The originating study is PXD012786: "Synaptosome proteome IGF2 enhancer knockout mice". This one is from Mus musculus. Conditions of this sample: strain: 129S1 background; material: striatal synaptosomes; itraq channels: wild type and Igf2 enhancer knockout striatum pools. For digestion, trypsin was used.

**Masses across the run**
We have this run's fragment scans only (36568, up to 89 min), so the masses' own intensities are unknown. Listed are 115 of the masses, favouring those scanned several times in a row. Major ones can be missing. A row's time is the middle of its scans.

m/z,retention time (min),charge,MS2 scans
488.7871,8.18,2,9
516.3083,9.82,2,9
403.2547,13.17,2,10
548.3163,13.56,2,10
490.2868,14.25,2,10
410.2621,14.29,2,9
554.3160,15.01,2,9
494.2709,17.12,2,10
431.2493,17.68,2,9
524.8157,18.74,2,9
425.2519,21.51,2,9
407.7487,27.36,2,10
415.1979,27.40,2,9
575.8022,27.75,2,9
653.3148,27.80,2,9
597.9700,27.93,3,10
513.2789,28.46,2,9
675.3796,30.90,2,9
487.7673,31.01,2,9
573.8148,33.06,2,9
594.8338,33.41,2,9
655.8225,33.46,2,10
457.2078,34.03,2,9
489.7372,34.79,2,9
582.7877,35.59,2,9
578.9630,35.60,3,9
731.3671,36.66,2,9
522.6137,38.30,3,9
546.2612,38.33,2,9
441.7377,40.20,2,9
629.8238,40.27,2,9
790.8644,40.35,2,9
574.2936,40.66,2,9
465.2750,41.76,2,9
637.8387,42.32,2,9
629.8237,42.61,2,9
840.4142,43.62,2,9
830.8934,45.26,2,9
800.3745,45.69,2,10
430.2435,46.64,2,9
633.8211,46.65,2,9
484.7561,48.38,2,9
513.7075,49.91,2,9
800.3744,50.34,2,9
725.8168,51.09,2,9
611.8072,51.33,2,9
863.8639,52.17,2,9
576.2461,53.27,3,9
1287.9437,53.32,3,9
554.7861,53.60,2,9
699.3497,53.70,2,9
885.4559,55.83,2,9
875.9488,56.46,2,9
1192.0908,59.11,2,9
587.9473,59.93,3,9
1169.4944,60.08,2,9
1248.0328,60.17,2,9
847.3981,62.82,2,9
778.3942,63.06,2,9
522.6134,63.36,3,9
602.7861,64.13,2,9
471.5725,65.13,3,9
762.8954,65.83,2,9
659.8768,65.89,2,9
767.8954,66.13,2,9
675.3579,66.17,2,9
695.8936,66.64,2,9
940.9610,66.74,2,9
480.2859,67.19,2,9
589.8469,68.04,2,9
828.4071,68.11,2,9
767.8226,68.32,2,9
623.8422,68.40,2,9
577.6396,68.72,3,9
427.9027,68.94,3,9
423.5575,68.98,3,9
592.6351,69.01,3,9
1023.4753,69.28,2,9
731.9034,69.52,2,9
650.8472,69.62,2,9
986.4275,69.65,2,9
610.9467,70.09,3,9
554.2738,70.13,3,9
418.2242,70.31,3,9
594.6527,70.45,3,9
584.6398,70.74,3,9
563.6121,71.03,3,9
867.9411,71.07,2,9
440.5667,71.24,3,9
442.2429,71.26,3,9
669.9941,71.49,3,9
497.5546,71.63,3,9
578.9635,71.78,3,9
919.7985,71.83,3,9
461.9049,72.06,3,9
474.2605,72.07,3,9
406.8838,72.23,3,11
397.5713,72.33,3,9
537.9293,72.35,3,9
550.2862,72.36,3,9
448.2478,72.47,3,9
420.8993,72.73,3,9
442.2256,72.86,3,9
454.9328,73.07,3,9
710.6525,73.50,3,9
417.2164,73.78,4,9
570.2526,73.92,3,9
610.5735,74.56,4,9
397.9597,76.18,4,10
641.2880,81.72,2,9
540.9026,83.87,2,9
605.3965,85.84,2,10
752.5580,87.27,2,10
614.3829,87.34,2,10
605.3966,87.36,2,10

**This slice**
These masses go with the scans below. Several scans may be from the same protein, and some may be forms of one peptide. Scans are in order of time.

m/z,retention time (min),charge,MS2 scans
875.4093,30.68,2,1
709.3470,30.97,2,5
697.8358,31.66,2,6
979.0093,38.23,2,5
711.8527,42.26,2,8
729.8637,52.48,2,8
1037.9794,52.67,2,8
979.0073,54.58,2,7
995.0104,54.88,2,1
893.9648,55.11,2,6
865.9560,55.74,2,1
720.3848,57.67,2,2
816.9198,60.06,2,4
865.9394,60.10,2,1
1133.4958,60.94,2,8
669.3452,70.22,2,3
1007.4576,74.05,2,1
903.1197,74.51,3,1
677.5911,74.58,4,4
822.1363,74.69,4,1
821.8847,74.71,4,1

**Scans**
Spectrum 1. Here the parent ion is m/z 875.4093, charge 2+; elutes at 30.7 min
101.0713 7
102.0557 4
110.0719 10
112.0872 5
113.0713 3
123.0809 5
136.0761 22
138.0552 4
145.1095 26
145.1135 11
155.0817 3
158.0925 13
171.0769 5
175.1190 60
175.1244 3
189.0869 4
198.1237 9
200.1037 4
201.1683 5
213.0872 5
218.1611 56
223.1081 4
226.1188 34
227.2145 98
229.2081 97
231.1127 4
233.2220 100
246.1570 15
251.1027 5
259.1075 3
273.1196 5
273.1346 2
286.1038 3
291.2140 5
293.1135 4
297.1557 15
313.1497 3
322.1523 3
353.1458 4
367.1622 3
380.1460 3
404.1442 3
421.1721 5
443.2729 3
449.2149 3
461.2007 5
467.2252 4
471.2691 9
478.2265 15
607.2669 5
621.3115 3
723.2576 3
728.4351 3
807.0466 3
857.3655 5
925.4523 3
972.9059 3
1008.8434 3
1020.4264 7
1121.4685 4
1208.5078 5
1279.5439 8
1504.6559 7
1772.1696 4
Assigned peaks:
ion	m/z
y1	175.1190
y4	478.2265
y5	607.2669
y7	857.3655
y8	1020.4264
y9	1121.4685
y10	1208.5078
y11	1279.5439
y13	1504.6559
b1	246.1570
b3	471.2691
y1-NH3	158.0925
y2-NH3	273.1196
y4-NH3	461.2007
a1	218.1611
a3	443.2729
PQA internal	297.1557
SYE internal	380.1460
immonium Q	101.0713
immonium E	102.0557
immonium R-NH3	112.0872
immonium Y	136.0761
intact tag	145.1095
Best match: [iTRAQ4plex]-TPQASTYSYETSDR
Match confidence: 99%
Protein: Microtubule-associated protein 1B (Map1b, P14873)

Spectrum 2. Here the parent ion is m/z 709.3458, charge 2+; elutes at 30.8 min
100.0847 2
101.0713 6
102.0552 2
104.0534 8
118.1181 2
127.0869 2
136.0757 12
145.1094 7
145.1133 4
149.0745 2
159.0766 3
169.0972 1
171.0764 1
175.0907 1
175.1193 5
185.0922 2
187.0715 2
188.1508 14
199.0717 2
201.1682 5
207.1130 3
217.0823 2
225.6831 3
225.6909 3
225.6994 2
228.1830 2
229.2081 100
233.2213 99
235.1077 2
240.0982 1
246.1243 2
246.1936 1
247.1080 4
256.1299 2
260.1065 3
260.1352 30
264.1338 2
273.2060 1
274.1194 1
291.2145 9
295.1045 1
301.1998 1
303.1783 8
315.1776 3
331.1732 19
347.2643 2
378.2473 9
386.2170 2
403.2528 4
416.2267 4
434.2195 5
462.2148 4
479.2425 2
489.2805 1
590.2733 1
Assigned peaks:
ion	m/z
y1	291.2145
y2	378.2473
b1	260.1352
b2	331.1732
b3	462.2148
b4	590.2733
y1-H2O	273.2060
y3-H2O	489.2805
a2	303.1783
a3	434.2195
immonium Q	101.0713
immonium E	102.0552
immonium M	104.0534
immonium Y	136.0757
intact tag	145.1094
Best match: [iTRAQ4plex]-DAMQYASESK[iTRAQ4plex]
Match confidence: 99%
Protein: Clathrin heavy chain 1 (Cltc, Q68FD5)

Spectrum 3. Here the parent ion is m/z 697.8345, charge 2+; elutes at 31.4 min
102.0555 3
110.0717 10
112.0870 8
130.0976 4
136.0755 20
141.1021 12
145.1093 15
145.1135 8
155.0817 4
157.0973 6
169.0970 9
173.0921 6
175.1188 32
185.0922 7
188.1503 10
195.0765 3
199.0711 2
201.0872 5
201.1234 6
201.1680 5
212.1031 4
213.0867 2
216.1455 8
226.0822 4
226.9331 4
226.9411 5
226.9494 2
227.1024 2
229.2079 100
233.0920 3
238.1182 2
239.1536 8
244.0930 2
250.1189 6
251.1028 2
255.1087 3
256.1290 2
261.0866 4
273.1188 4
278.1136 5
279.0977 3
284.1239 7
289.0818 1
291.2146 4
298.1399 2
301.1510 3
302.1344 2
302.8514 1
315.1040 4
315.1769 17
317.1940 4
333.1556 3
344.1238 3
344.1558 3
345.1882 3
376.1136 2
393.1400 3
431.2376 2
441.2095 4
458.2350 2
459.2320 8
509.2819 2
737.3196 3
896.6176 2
Assigned peaks:
ion	m/z
y1	175.1188
y4	458.2350
b1	216.1455
b2	345.1882
b3	459.2320
b5	737.3196
y2-NH3	273.1188
y3-NH3	344.1558
y4-NH3	441.2095
a1	188.1503
a2	317.1940
a3	431.2376
SPA-H2O internal	238.1182
SPA internal	256.1290
PAD internal	284.1239
NYD internal	393.1400
immonium E	102.0555
immonium R-NH3	112.0870
immonium Y	136.0755
intact tag	145.1093
Best match: [iTRAQ4plex]-AENYDISPADR
Match confidence: 99%
Protein: Ubiquitin-like modifier-activating enzyme 1 (Uba1, Q02053)

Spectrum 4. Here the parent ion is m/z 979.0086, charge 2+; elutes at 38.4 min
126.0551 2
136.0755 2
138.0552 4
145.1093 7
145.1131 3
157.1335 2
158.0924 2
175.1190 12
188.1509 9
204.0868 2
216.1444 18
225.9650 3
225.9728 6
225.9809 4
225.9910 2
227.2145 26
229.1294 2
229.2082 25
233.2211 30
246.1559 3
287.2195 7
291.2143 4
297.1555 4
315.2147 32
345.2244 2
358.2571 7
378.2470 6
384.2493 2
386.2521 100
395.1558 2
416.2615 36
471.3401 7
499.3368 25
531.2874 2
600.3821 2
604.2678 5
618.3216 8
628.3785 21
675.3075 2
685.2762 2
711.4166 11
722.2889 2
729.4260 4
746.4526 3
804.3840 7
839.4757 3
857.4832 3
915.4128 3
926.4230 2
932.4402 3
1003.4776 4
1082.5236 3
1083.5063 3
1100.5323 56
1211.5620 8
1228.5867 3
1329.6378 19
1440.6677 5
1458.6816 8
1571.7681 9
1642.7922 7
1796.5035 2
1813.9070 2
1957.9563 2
Assigned peaks:
ion	m/z
y1	175.1190
y2	246.1559
y3	345.2244
y4	416.2615
y5	531.2874
y6	618.3216
y8	804.3840
y9	932.4402
y10	1003.4776
y11	1100.5323
y12	1228.5867
y13	1329.6378
y14	1458.6816
y15	1571.7681
y16	1642.7922
b1	216.1444
b2	315.2147
b3	386.2521
b4	499.3368
b5	628.3785
b6	729.4260
b7	857.4832
y1-NH3	158.0924
y2-NH3	229.1294
y9-NH3	915.4128
y11-H2O	1082.5236
y11-NH3	1083.5063
y12-NH3	1211.5620
y14-H2O	1440.6677
b6-H2O	711.4166
b7-H2O	839.4757
a1	188.1509
a2	287.2195
a3	358.2571
a4	471.3401
a5	600.3821
QPA internal	297.1555
intact tag	145.1093
Best match: [iTRAQ4plex]-AVAIETQPAQGESDAVAR
Match confidence: 99%
Protein: Microtubule-associated protein 6 (Map6, Q7TSJ2)

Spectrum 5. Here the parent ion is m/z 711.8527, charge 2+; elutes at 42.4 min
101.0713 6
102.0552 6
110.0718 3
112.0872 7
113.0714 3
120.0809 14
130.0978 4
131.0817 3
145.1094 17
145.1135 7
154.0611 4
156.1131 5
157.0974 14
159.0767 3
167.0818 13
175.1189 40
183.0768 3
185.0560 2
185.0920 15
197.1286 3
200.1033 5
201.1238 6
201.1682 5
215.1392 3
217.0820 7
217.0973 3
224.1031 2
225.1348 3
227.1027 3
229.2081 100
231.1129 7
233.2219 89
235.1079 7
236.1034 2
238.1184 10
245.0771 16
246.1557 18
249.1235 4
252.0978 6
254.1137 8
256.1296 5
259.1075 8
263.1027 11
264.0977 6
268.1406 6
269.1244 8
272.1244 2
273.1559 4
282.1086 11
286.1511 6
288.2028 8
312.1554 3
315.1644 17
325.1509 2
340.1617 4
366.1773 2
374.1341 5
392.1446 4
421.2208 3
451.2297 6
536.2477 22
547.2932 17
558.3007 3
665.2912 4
Assigned peaks:
ion	m/z
y1	175.1189
y5	558.3007
b2	421.2208
b3	536.2477
b4	665.2912
y2-NH3	286.1511
a1	246.1557
immonium Q	101.0713
immonium E	102.0552
immonium R-NH3	112.0872
immonium F	120.0809
intact tag	145.1094
Best match: [iTRAQ4plex]-EFDELSPSAQR
Match confidence: 99%
Protein: Sarcoplasmic/endoplasmic reticulum calcium ATPase 2 (Atp2a2, O55143)

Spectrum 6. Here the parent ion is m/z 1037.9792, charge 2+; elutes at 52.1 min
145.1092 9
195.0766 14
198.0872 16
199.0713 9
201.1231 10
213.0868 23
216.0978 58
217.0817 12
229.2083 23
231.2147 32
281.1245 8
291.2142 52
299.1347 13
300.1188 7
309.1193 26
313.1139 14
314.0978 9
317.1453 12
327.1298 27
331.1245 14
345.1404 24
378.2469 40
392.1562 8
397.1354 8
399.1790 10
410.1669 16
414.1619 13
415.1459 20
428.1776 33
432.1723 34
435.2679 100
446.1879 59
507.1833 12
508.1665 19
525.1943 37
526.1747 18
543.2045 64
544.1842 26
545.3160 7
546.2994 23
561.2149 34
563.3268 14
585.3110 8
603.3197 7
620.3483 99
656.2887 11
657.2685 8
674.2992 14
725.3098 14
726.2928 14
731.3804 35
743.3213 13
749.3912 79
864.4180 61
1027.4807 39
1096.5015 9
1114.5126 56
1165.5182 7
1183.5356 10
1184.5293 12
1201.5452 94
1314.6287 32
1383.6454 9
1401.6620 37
Assigned peaks:
ion	m/z
y1	291.2142
y2	378.2469
y3	435.2679
y4	563.3268
y5	620.3483
y6	749.3912
y7	864.4180
y8	1027.4807
y9	1114.5126
y10	1201.5452
y11	1314.6287
y12	1401.6620
b3	345.1404
b4	446.1879
b5	561.2149
b6	674.2992
y4-H2O	545.3160
y4-NH3	546.2994
y5-NH3	603.3197
y6-H2O	731.3804
y9-H2O	1096.5015
y10-H2O	1183.5356
y10-NH3	1184.5293
y12-H2O	1383.6454
b2-H2O	213.0868
b3-H2O	327.1298
b4-H2O	428.1776
b5-H2O	543.2045
b5-NH3	544.1842
b6-H2O	656.2887
b6-NH3	657.2685
b7-H2O	743.3213
a3	317.1453
TN-H2O internal	198.0872
TD-H2O internal	199.0713
LS internal	201.1231
TN internal	216.0978
TD internal	217.0817
NTD-H2O internal	313.1139
NTD internal	331.1245
TNTD internal	432.1723
intact tag	145.1092
Best match: [Acetyl]-STNTDLSLSSYDEGQGSK[iTRAQ4plex]
Match confidence: 99%
Protein: HIG1 domain family member 1A, mitochondrial (Higd1a, Q9JLR9)

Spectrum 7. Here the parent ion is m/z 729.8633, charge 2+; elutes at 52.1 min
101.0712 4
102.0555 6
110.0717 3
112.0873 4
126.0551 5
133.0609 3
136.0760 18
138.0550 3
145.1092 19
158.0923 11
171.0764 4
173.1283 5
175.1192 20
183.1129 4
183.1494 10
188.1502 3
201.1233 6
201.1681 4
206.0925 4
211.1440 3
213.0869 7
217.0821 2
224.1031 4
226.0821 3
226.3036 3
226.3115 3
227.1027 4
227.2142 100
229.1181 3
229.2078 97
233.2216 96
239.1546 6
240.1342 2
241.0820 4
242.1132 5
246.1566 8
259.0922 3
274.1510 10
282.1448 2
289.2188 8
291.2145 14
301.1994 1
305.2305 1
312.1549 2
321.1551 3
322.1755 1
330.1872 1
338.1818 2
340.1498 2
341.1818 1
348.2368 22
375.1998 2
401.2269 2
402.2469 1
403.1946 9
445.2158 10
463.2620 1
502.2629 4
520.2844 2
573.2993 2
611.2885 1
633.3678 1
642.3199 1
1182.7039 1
Assigned peaks:
ion	m/z
y1	175.1192
y2	338.1818
b1	274.1510
b2	403.1946
b3	502.2629
b4	573.2993
y1-NH3	158.0923
y2-NH3	321.1551
b5-H2O	642.3199
a1	246.1566
a2	375.1998
immonium E	102.0555
immonium R-NH3	112.0873
immonium Y	136.0760
intact tag	145.1092
Best match: [iTRAQ4plex]-EEVASTVSSSYR
Match confidence: 99%
Protein: Microtubule-associated protein 6 (Map6, Q7TSJ2)

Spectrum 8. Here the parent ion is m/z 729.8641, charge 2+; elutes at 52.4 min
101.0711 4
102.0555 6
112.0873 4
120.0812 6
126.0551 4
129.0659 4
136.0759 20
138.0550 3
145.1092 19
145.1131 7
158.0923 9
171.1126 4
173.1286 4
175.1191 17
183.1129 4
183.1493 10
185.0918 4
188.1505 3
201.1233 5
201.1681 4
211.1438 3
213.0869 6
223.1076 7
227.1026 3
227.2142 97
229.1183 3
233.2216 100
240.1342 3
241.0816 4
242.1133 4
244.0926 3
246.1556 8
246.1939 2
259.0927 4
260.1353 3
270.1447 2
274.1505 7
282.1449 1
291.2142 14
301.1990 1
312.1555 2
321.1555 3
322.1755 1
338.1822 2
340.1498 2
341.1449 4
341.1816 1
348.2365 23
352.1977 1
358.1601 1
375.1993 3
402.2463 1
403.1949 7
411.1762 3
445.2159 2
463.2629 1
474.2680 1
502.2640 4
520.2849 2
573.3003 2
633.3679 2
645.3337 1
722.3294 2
The same precursor as scan 7 and at about the same time. Shared peaks include that scan's b1, b2, b3, b4, y1 and y2.
Assigned peaks:
ion	m/z
y1	175.1191
y2	338.1822
b1	274.1505
b2	403.1949
b3	502.2640
b4	573.3003
y1-NH3	158.0923
y2-NH3	321.1555
a1	246.1556
a2	375.1993
a3	474.2680
immonium E	102.0555
immonium R-NH3	112.0873
immonium Y	136.0759
intact tag	145.1092
Best match: [iTRAQ4plex]-EEVASTVSSSYR
Match confidence: 99%
Protein: Microtubule-associated protein 6 (Map6, Q7TSJ2)

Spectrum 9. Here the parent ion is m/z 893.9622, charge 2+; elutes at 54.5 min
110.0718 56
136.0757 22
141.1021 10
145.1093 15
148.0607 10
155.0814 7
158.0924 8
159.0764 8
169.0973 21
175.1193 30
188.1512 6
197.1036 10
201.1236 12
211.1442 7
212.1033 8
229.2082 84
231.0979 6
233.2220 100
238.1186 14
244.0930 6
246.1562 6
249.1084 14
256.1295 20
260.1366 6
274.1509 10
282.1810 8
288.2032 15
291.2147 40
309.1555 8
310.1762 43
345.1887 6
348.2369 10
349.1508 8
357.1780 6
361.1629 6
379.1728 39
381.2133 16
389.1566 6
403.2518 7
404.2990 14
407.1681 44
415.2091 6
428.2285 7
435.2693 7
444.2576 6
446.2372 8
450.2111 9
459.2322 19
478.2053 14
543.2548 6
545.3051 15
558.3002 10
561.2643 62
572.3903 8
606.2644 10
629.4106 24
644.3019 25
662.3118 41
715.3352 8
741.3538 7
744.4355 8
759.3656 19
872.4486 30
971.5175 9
Assigned peaks:
ion	m/z
y1	148.0607
y2	249.1084
b1	274.1509
b2	345.1887
b3	446.2372
b4	561.2643
b5	662.3118
b6	759.3656
b7	872.4486
b8	971.5175
y2-H2O	231.0979
b3-H2O	428.2285
b4-H2O	543.2548
b5-H2O	644.3019
b6-H2O	741.3538
a1	246.1562
PAS-H2O internal	238.1186
PAS internal	256.1295
intact tag	145.1093
Best match: [iTRAQ4plex]-EATDTPIVIQPASATE
Match confidence: 99%
Protein: DnaJ homolog subfamily C member 5 (Dnajc5, P60904)

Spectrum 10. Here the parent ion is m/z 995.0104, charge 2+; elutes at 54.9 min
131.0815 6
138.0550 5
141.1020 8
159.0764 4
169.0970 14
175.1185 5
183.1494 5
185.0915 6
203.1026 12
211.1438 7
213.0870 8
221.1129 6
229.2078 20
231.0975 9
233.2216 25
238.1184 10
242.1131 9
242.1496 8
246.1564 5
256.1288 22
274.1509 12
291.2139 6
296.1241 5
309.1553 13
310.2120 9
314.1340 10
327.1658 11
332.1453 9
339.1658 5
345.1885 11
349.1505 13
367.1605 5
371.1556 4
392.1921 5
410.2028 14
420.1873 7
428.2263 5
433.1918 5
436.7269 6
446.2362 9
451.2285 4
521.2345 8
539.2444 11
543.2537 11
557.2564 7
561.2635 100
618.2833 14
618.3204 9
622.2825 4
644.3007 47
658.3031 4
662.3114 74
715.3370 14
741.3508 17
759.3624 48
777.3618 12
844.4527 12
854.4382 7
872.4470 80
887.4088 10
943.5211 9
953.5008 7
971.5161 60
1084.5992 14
Against scan 9, the neutral mass is about 202.10 Da heavier. The peaks in common include scan 9's b1, b2, b3, b4, b5, b6, b7 and b8.
Assigned peaks:
ion	m/z
y2	221.1129
y8	777.3618
b1	274.1509
b2	345.1885
b3	446.2362
b4	561.2635
b5	662.3114
b6	759.3624
b7	872.4470
b8	971.5161
b9	1084.5992
y2-H2O	203.1026
y3-H2O	332.1453
y4-H2O	433.1918
y9-H2O	887.4088
b3-H2O	428.2263
b4-H2O	543.2537
b5-H2O	644.3007
b6-H2O	741.3508
b7-H2O	854.4382
b8-H2O	953.5008
a1	246.1564
a7	844.4527
a8	943.5211
AS-CO internal	131.0815
PA-CO internal	141.1020
AS internal	159.0764
PA internal	169.0970
PI-CO internal	183.1494
PI internal	211.1438
TE-H2O internal	213.0870
TE internal	231.0975
PAS-H2O internal	238.1184
IQ internal	242.1496
PAS internal	256.1288
DTP-H2O internal	296.1241
PIV internal	310.2120
DTP internal	314.1340
PASA internal	327.1658
PASATE internal	557.2564
Best match: [iTRAQ4plex]-EATDTPIVIQPASATETT
Match confidence: 99%
Protein: DnaJ homolog subfamily C member 5 (Dnajc5, P60904)

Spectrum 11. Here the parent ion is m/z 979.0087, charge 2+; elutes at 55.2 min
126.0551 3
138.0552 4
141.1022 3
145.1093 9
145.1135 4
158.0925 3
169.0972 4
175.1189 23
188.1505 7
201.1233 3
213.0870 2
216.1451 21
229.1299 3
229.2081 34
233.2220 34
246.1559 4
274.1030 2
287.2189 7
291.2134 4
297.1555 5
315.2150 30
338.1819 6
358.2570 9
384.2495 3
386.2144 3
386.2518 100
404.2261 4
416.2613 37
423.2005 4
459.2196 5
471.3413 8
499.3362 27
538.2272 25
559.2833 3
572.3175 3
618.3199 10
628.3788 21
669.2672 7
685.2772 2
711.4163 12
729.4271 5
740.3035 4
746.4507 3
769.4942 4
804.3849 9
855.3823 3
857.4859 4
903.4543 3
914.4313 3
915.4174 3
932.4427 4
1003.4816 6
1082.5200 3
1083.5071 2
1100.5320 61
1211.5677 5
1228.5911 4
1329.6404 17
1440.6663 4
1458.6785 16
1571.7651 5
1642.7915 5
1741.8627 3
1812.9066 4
The same precursor as scan 4, but 17 min later. Recurring here: that scan's y9, y10, y11, y12, y13, y14, y15 and y16.
Assigned peaks:
ion	m/z
y1	175.1189
y2	246.1559
y4	416.2613
y6	618.3199
y8	804.3849
y9	932.4427
y10	1003.4816
y11	1100.5320
y12	1228.5911
y13	1329.6404
y14	1458.6785
y15	1571.7651
y16	1642.7915
y17	1741.8627
b1	216.1451
b2	315.2150
b3	386.2518
b4	499.3362
b5	628.3788
b6	729.4271
b7	857.4859
y1-NH3	158.0925
y2-NH3	229.1299
y9-H2O	914.4313
y9-NH3	915.4174
y11-H2O	1082.5200
y11-NH3	1083.5071
y12-NH3	1211.5677
y14-H2O	1440.6663
b6-H2O	711.4163
a1	188.1505
a2	287.2189
a3	358.2570
a4	471.3413
PA-CO internal	141.1022
PA internal	169.0972
GES internal	274.1030
QPA internal	297.1555
intact tag	145.1093
Best match: [iTRAQ4plex]-AVAIETQPAQGESDAVAR
Match confidence: 99%
Protein: Microtubule-associated protein 6 (Map6, Q7TSJ2)

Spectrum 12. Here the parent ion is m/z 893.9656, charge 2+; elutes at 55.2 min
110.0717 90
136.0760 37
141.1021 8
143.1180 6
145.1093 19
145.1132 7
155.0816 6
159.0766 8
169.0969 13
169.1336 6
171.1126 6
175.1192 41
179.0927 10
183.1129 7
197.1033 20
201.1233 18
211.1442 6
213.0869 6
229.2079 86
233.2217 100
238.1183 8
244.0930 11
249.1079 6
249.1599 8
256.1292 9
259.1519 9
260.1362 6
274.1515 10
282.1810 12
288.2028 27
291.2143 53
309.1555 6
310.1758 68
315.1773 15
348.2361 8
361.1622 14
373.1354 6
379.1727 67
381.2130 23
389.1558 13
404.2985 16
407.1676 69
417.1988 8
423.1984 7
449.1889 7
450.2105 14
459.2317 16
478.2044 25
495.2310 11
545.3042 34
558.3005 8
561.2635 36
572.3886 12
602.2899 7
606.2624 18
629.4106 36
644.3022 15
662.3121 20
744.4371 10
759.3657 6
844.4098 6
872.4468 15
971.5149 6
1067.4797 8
Same precursor as scan 9. The peaks in common include that scan's b1, b4, b5, b6, b7, b8 and y2.
Assigned peaks:
ion	m/z
y2	249.1079
b1	274.1515
b4	561.2635
b5	662.3121
b6	759.3657
b7	872.4468
b8	971.5149
b5-H2O	644.3022
intact tag	145.1093
Best match: [iTRAQ4plex]-EATDTPIVIQPASATE
Match confidence: 75%
Not ruled out: other, probability 25%
Protein: DnaJ homolog subfamily C member 5 (Dnajc5, P60904), if the peptide is right

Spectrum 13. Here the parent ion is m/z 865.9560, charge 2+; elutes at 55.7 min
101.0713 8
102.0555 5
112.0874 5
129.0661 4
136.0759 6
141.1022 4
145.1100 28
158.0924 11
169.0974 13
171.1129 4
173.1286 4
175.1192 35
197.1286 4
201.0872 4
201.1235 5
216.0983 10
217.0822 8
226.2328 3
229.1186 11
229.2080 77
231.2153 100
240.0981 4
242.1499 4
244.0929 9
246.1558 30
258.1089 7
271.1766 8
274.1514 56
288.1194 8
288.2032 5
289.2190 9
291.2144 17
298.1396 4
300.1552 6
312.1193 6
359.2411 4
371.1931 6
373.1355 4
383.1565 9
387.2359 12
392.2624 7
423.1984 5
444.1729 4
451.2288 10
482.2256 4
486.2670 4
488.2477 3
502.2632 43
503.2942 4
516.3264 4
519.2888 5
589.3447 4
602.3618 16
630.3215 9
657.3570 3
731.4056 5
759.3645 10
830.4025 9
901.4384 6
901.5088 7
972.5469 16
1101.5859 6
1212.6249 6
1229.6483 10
Assigned peaks:
ion	m/z
y1	175.1192
y2	288.2032
y4	503.2942
y5	602.3618
y6	731.4056
y8	901.5088
y9	972.5469
y10	1101.5859
y11	1229.6483
b1	274.1514
b2	387.2359
b3	502.2632
b4	630.3215
b5	759.3645
b6	830.4025
b7	901.4384
y1-NH3	158.0924
y2-NH3	271.1766
y4-NH3	486.2670
y11-NH3	1212.6249
a1	246.1558
a2	359.2411
AV internal	171.1129
EA internal	201.0872
ID-CO internal	201.1235
SQ internal	216.0983
ID internal	229.1186
QE-H2O internal	240.0981
QL internal	242.1499
DQ internal	244.0929
QE internal	258.1089
AVE internal	300.1552
EAAV internal	371.1931
DQE internal	373.1355
DQEA internal	444.1729
immonium Q	101.0713
immonium E	102.0555
immonium R-NH3	112.0874
intact tag	145.1100
Best match: [iTRAQ4plex]-EIDQEAAVEVSQLR
Match confidence: 99%
Protein: Cytochrome b-c1 complex subunit Rieske, mitochondrial (Uqcrfs1, Q9CR68)

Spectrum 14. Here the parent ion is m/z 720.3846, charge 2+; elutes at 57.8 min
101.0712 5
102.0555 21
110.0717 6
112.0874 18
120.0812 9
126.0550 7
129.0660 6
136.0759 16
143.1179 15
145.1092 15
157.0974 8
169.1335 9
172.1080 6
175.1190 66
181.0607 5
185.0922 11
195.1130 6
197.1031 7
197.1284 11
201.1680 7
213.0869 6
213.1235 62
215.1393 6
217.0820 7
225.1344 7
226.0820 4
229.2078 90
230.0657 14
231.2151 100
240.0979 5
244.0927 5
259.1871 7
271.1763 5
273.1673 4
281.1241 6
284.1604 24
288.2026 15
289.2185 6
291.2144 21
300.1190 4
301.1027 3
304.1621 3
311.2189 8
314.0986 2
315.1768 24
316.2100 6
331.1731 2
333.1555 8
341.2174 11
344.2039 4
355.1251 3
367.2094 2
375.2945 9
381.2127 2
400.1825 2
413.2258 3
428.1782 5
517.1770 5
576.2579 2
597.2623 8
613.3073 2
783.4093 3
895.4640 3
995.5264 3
Assigned peaks: nothing assigned
Best match: none found

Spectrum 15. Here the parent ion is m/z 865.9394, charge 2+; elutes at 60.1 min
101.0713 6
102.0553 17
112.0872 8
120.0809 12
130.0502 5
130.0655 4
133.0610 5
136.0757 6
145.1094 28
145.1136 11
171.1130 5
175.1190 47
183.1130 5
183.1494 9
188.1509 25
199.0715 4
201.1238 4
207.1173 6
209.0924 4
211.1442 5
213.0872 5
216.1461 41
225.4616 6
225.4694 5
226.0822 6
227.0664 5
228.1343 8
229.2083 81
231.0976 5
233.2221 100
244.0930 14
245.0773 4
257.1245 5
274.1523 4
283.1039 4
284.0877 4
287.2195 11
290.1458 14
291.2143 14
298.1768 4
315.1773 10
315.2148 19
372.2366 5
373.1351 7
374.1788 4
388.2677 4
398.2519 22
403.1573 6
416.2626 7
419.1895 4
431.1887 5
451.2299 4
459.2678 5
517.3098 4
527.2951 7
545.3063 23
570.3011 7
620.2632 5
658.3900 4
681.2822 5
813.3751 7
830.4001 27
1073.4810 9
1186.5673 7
Assigned peaks:
ion	m/z
y1	175.1190
y2	290.1458
y3	419.1895
y5	620.2632
y7	830.4001
y9	1073.4810
y10	1186.5673
b1	216.1461
b2	315.2148
b3	416.2626
b4	545.3063
b5	658.3900
y7-NH3	813.3751
b3-H2O	398.2519
b4-H2O	527.2951
a1	188.1509
a2	287.2195
a3	388.2677
a4	517.3098
PLS internal	298.1768
immonium E	102.0553
immonium R-NH3	112.0872
intact tag	145.1094
Best match: [iTRAQ4plex]-AVTELNEPLSNEDR
Match confidence: 99%
Protein: 14-3-3 protein eta (Ywhah, P68510)

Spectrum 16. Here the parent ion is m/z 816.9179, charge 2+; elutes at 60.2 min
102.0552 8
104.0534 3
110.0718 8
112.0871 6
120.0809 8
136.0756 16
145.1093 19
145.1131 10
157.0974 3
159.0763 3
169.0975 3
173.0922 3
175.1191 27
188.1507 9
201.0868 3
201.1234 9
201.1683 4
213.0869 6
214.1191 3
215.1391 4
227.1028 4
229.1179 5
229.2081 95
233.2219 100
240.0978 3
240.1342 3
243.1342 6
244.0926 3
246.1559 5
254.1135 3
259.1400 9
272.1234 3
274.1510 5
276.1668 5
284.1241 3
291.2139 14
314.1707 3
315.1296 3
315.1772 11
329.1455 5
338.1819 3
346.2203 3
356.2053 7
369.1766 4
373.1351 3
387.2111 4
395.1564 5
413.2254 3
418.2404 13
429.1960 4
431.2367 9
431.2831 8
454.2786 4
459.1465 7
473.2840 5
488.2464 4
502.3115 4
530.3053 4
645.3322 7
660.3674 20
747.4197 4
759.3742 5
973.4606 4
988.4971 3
Assigned peaks:
ion	m/z
y1	175.1191
y2	276.1668
y4	418.2404
y6	660.3674
y9	988.4971
b4	431.2367
b5	530.3053
b6	645.3322
b7	759.3742
y2-NH3	259.1400
b3-H2O	356.2053
b4-H2O	413.2254
a1	188.1507
a3	346.2203
a5	502.3115
GVD internal	272.1234
LEA internal	314.1707
VDN internal	329.1455
DLEA internal	429.1960
immonium E	102.0552
immonium R-NH3	112.0871
intact tag	145.1093
Best match: [iTRAQ4plex]-AGTGVDNVDLEAATR
Match confidence: 99%
Protein: D-3-phosphoglycerate dehydrogenase (Phgdh, Q61753)

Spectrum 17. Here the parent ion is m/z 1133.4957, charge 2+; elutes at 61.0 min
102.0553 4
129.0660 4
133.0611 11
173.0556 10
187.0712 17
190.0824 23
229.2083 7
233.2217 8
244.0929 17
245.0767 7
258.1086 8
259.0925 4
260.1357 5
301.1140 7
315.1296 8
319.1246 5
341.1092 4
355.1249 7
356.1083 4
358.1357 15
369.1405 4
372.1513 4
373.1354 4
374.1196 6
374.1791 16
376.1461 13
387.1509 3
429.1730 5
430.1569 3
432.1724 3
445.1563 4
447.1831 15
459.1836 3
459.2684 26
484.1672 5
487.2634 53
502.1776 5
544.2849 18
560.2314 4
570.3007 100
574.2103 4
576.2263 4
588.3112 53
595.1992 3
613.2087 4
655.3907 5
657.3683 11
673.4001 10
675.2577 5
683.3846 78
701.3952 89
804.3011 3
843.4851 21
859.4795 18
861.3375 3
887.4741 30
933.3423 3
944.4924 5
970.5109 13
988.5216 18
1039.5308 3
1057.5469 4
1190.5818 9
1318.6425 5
Assigned peaks:
ion	m/z
y1	133.0611
y2	190.0824
y3	319.1246
y4	376.1461
y5	447.1831
y6	576.2263
b1	260.1357
b2	374.1791
b3	487.2634
b4	588.3112
b5	701.3952
b6	887.4741
b7	988.5216
b9	1190.5818
b10	1318.6425
y2-NH3	173.0556
y3-H2O	301.1140
y4-H2O	358.1357
y5-H2O	429.1730
y5-NH3	430.1569
b4-H2O	570.3007
b5-H2O	683.3846
b7-H2O	970.5109
b8-H2O	1057.5469
a3	459.2684
a5	673.4001
a6	859.4795
AG internal	129.0660
GE internal	187.0712
DQ internal	244.0929
DE internal	245.0767
EAG internal	258.1086
EE internal	259.0925
AGEG internal	315.1296
QDE-H2O internal	355.1249
DEE-H2O internal	356.1083
DQQ internal	372.1513
QDE internal	373.1354
DEE internal	374.1196
EEAG internal	387.1509
TSDQ internal	432.1724
DEEA internal	445.1563
SDQQ internal	459.1836
QDEE internal	502.1776
immonium E	102.0553
Best match: [iTRAQ4plex]-DNLTLWTSDQQDEEAGEGN
Match confidence: 99%
Protein: 14-3-3 protein eta (Ywhah, P68510)

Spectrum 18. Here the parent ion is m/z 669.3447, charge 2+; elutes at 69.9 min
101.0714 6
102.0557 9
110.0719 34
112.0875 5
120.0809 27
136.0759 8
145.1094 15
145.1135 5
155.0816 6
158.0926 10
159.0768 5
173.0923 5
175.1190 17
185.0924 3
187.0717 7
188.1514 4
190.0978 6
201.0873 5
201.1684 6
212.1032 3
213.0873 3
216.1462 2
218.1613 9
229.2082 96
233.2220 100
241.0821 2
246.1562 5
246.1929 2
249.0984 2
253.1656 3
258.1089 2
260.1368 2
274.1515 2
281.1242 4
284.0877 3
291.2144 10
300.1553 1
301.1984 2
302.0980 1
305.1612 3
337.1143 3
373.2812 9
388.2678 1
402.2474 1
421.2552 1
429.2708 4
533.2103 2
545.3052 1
Assigned peaks:
ion	m/z
y1	175.1190
y3	421.2552
b1	246.1562
b4	545.3052
y1-NH3	158.0926
y2-NH3	305.1612
a1	218.1613
immonium E	102.0557
immonium R-NH3	112.0875
immonium F	120.0809
intact tag	145.1094
Best match: [iTRAQ4plex]-TLADAEGDVFR
Match confidence: 90%
Protein: Methylmalonate-semialdehyde/malonate-semialdehyde dehydrogenase [acylating], mitochondrial (Aldh6a1, Q9EQ20)

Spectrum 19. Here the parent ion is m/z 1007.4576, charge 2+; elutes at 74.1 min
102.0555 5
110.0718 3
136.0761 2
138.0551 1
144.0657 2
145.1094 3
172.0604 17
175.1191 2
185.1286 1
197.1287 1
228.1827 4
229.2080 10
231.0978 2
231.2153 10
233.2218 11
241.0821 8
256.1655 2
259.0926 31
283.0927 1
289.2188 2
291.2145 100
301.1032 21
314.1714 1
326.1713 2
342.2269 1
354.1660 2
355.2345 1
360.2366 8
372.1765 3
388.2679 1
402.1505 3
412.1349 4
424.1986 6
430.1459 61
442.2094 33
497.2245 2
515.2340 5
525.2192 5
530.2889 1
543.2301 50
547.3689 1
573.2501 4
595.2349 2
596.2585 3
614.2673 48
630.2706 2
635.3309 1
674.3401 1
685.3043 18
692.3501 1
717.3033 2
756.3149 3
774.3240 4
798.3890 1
Assigned peaks: nothing assigned
Best match: no reliable match

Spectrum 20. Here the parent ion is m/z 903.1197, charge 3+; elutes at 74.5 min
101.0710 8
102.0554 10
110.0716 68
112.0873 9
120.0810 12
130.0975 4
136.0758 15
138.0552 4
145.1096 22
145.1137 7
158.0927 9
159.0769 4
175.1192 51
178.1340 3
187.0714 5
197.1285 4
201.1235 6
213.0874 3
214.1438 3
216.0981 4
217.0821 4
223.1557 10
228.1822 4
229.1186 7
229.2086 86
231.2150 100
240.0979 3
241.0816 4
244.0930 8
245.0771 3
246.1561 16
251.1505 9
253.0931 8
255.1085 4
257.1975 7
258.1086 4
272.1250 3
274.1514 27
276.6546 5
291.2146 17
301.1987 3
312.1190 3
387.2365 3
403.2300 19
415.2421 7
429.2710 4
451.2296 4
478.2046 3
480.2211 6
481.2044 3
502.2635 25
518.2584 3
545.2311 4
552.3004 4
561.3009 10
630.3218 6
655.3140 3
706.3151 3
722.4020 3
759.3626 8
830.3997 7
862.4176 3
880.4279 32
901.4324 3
Compared with scan 13, the neutral mass is about 976.44 Da heavier. The peaks in common include scan 13's b1, b2, b3, b4, b5, b6, b7 and y1.
Assigned peaks:
ion	m/z
y1	175.1192
y3	403.2300
y4	518.2584
y5	655.3140
y7	880.4279
b1	274.1514
b2	387.2365
b3	502.2635
b4	630.3218
b5	759.3626
b6	830.3997
b7	901.4324
y1-NH3	158.0927
y7-H2O	862.4176
a1	246.1561
EAA internal	272.1250
DPQH internal	478.2046
HDLD internal	481.2044
PQHDLD internal	706.3151
immonium Q	101.0710
immonium E	102.0554
immonium H	110.0716
immonium R-NH3	112.0873
intact tag	145.1096
Best match: [iTRAQ4plex]-EIDQEAAVEVSQLRDPQHDLDR
Match confidence: 99%
Protein: Cytochrome b-c1 complex subunit Rieske, mitochondrial (Uqcrfs1, Q9CR68)

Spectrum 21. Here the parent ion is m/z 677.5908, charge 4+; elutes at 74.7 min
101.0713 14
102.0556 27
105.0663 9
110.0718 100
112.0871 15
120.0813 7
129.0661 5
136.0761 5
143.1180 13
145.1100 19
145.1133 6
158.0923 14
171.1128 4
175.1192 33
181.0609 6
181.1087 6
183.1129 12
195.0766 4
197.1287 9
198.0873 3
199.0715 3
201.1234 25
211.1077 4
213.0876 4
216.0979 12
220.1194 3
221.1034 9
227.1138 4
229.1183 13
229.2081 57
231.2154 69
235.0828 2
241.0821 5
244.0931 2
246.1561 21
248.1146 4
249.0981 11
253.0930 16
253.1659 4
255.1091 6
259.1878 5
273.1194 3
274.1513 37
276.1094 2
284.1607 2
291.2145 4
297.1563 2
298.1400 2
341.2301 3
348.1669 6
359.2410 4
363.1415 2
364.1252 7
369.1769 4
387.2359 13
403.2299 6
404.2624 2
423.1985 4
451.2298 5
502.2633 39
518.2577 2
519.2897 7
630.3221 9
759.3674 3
Same neutral mass as scan 20, at another charge and at about the same time. Shared peaks include that scan's b1, b2, b3, b4, b5, y1, y3 and y4.
Assigned peaks:
ion	m/z
y1	175.1192
y3	403.2299
y4	518.2577
b1	274.1513
b2	387.2359
b3	502.2633
b4	630.3221
b5	759.3674
y1-NH3	158.0923
y2-NH3	273.1194
a1	246.1561
a2	359.2410
immonium Q	101.0713
immonium E	102.0556
immonium H	110.0718
immonium R-NH3	112.0871
intact tag	145.1100
Best match: [iTRAQ4plex]-EIDQEAAVEVSQLRDPQHDLDR
Match confidence: 90%
Protein: Cytochrome b-c1 complex subunit Rieske, mitochondrial (Uqcrfs1, Q9CR68)

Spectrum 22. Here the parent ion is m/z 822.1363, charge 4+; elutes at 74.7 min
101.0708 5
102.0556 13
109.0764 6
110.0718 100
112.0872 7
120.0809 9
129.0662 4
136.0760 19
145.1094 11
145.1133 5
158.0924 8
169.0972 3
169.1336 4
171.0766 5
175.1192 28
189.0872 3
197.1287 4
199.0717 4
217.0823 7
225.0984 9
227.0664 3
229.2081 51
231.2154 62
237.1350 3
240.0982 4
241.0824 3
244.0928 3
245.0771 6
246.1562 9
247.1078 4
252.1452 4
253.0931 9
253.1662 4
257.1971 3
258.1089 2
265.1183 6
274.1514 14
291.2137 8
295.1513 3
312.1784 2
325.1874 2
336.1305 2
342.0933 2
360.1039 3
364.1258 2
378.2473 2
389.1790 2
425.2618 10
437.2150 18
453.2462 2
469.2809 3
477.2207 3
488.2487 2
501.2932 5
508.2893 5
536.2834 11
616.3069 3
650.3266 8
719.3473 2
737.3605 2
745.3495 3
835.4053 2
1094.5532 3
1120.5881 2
Assigned peaks:
ion	m/z
y1	175.1192
y2	312.1784
y3	425.2618
y9	1120.5881
b1	274.1514
b2	437.2150
b3	536.2834
b4	650.3266
b5	737.3605
y1-NH3	158.0924
y2-NH3	295.1513
b5-H2O	719.3473
a1	246.1562
a3	508.2893
PV-CO internal	169.1336
ST-H2O internal	171.0766
ST internal	189.0872
PV internal	197.1287
SE-H2O internal	199.0717
SE internal	217.0823
SH internal	225.0984
DE-H2O internal	227.0664
QD internal	244.0928
DE internal	245.0771
HD internal	253.0931
PVQ internal	325.1874
DED-H2O internal	342.0933
DED internal	360.1039
PVQQ internal	453.2462
immonium Q	101.0708
immonium E	102.0556
immonium H	110.0718
immonium R-NH3	112.0872
immonium Y	136.0760
intact tag	145.1094
Best match: [iTRAQ4plex]-EYVNSTSEESHDEDEIRPVQQQDLHR at M+1
Match confidence: 90%
Protein: Outer mitochondrial transmembrane helix translocase (Atad1, Q9D5T0)

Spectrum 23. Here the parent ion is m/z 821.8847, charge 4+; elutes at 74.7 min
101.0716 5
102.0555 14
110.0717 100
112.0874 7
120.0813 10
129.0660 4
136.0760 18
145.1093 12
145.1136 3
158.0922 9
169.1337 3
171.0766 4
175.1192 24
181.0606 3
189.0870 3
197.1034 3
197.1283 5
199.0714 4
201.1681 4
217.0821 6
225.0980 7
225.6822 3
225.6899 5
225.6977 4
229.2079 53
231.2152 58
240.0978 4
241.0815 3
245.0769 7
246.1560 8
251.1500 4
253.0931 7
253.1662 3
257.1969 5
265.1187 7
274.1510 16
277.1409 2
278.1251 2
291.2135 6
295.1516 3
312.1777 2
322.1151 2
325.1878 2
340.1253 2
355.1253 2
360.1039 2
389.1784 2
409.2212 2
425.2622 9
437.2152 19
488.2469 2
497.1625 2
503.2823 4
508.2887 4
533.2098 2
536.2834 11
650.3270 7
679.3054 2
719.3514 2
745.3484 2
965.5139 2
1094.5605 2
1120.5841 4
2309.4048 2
Assigned peaks:
ion	m/z
y1	175.1192
y2	312.1777
y3	425.2622
y9	1120.5841
b1	274.1510
b2	437.2152
b3	536.2834
b4	650.3270
y1-NH3	158.0922
y2-NH3	295.1516
b5-H2O	719.3514
a1	246.1560
a2	409.2212
a3	508.2887
PV-CO internal	169.1337
ST-H2O internal	171.0766
ST internal	189.0870
SH-CO internal	197.1034
PV internal	197.1283
SE-H2O internal	199.0714
SE internal	217.0821
SH internal	225.0980
DE internal	245.0769
LH internal	251.1500
HD internal	253.0931
SHD-H2O internal	322.1151
PVQ internal	325.1878
SHD internal	340.1253
DED internal	360.1039
HDED internal	497.1625
immonium Q	101.0716
immonium E	102.0555
immonium H	110.0717
immonium R-NH3	112.0874
immonium Y	136.0760
intact tag	145.1093
Best match: [iTRAQ4plex]-EYVNSTSEESHDEDEIRPVQQQDLHR
Match confidence: 90%
Protein: Outer mitochondrial transmembrane helix translocase (Atad1, Q9D5T0)

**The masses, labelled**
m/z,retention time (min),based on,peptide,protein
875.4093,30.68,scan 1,[iTRAQ4plex]-TPQASTYSYETSDR,Map1b
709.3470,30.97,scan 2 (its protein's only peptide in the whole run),[iTRAQ4plex]-DAMQYASESK[iTRAQ4plex],Cltc (rests on one peptide)
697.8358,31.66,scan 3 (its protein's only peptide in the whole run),[iTRAQ4plex]-AENYDISPADR,Uba1 (rests on one peptide)
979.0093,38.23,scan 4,[iTRAQ4plex]-AVAIETQPAQGESDAVAR,Map6
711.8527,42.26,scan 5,[iTRAQ4plex]-EFDELSPSAQR,Atp2a2
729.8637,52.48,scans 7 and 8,[iTRAQ4plex]-EEVASTVSSSYR,Map6
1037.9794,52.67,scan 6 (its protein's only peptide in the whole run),[Acetyl]-STNTDLSLSSYDEGQGSK[iTRAQ4plex],Higd1a (rests on one peptide)
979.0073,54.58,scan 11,[iTRAQ4plex]-AVAIETQPAQGESDAVAR,Map6
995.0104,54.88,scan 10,[iTRAQ4plex]-EATDTPIVIQPASATETT,Dnajc5
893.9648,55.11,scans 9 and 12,[iTRAQ4plex]-EATDTPIVIQPASATE,Dnajc5
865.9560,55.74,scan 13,[iTRAQ4plex]-EIDQEAAVEVSQLR,Uqcrfs1
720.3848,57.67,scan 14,no label,-
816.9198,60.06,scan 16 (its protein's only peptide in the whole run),[iTRAQ4plex]-AGTGVDNVDLEAATR,Phgdh (rests on one peptide)
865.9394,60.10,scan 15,[iTRAQ4plex]-AVTELNEPLSNEDR,Ywhah
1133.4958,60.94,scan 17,[iTRAQ4plex]-DNLTLWTSDQQDEEAGEGN,Ywhah
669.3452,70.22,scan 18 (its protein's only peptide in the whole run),[iTRAQ4plex]-TLADAEGDVFR,Aldh6a1 (rests on one peptide)
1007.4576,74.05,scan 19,no label,-
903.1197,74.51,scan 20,[iTRAQ4plex]-EIDQEAAVEVSQLRDPQHDLDR,Uqcrfs1
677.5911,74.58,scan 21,[iTRAQ4plex]-EIDQEAAVEVSQLRDPQHDLDR,Uqcrfs1
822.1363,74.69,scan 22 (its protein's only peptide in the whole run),[iTRAQ4plex]-EYVNSTSEESHDEDEIRPVQQQDLHR at M+1,Atad1 (rests on one peptide)
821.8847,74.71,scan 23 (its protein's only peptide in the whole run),[iTRAQ4plex]-EYVNSTSEESHDEDEIRPVQQQDLHR,Atad1 (rests on one peptide)

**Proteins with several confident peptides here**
- Scans 4, 7, 8 and 11: 2 peptides of Microtubule-associated protein 6 (Map6, Q7TSJ2). These scans cover residues 60-77 and 420-431 of its 906 residues.
- Scans 9 and 10: 2 peptides of DnaJ homolog subfamily C member 5 (Dnajc5, P60904). These scans cover residues 165-182 of its 198 residues. Scan 12 may belong here too.
- Scans 13, 20 and 21: 2 peptides of Cytochrome b-c1 complex subunit Rieske, mitochondrial (Uqcrfs1, Q9CR68). These scans cover residues 183-204 of its 274 residues.
- Scans 15 and 17: 2 peptides of 14-3-3 protein eta (Ywhah, P68510). These scans cover residues 29-42 and 228-246 of its 246 residues.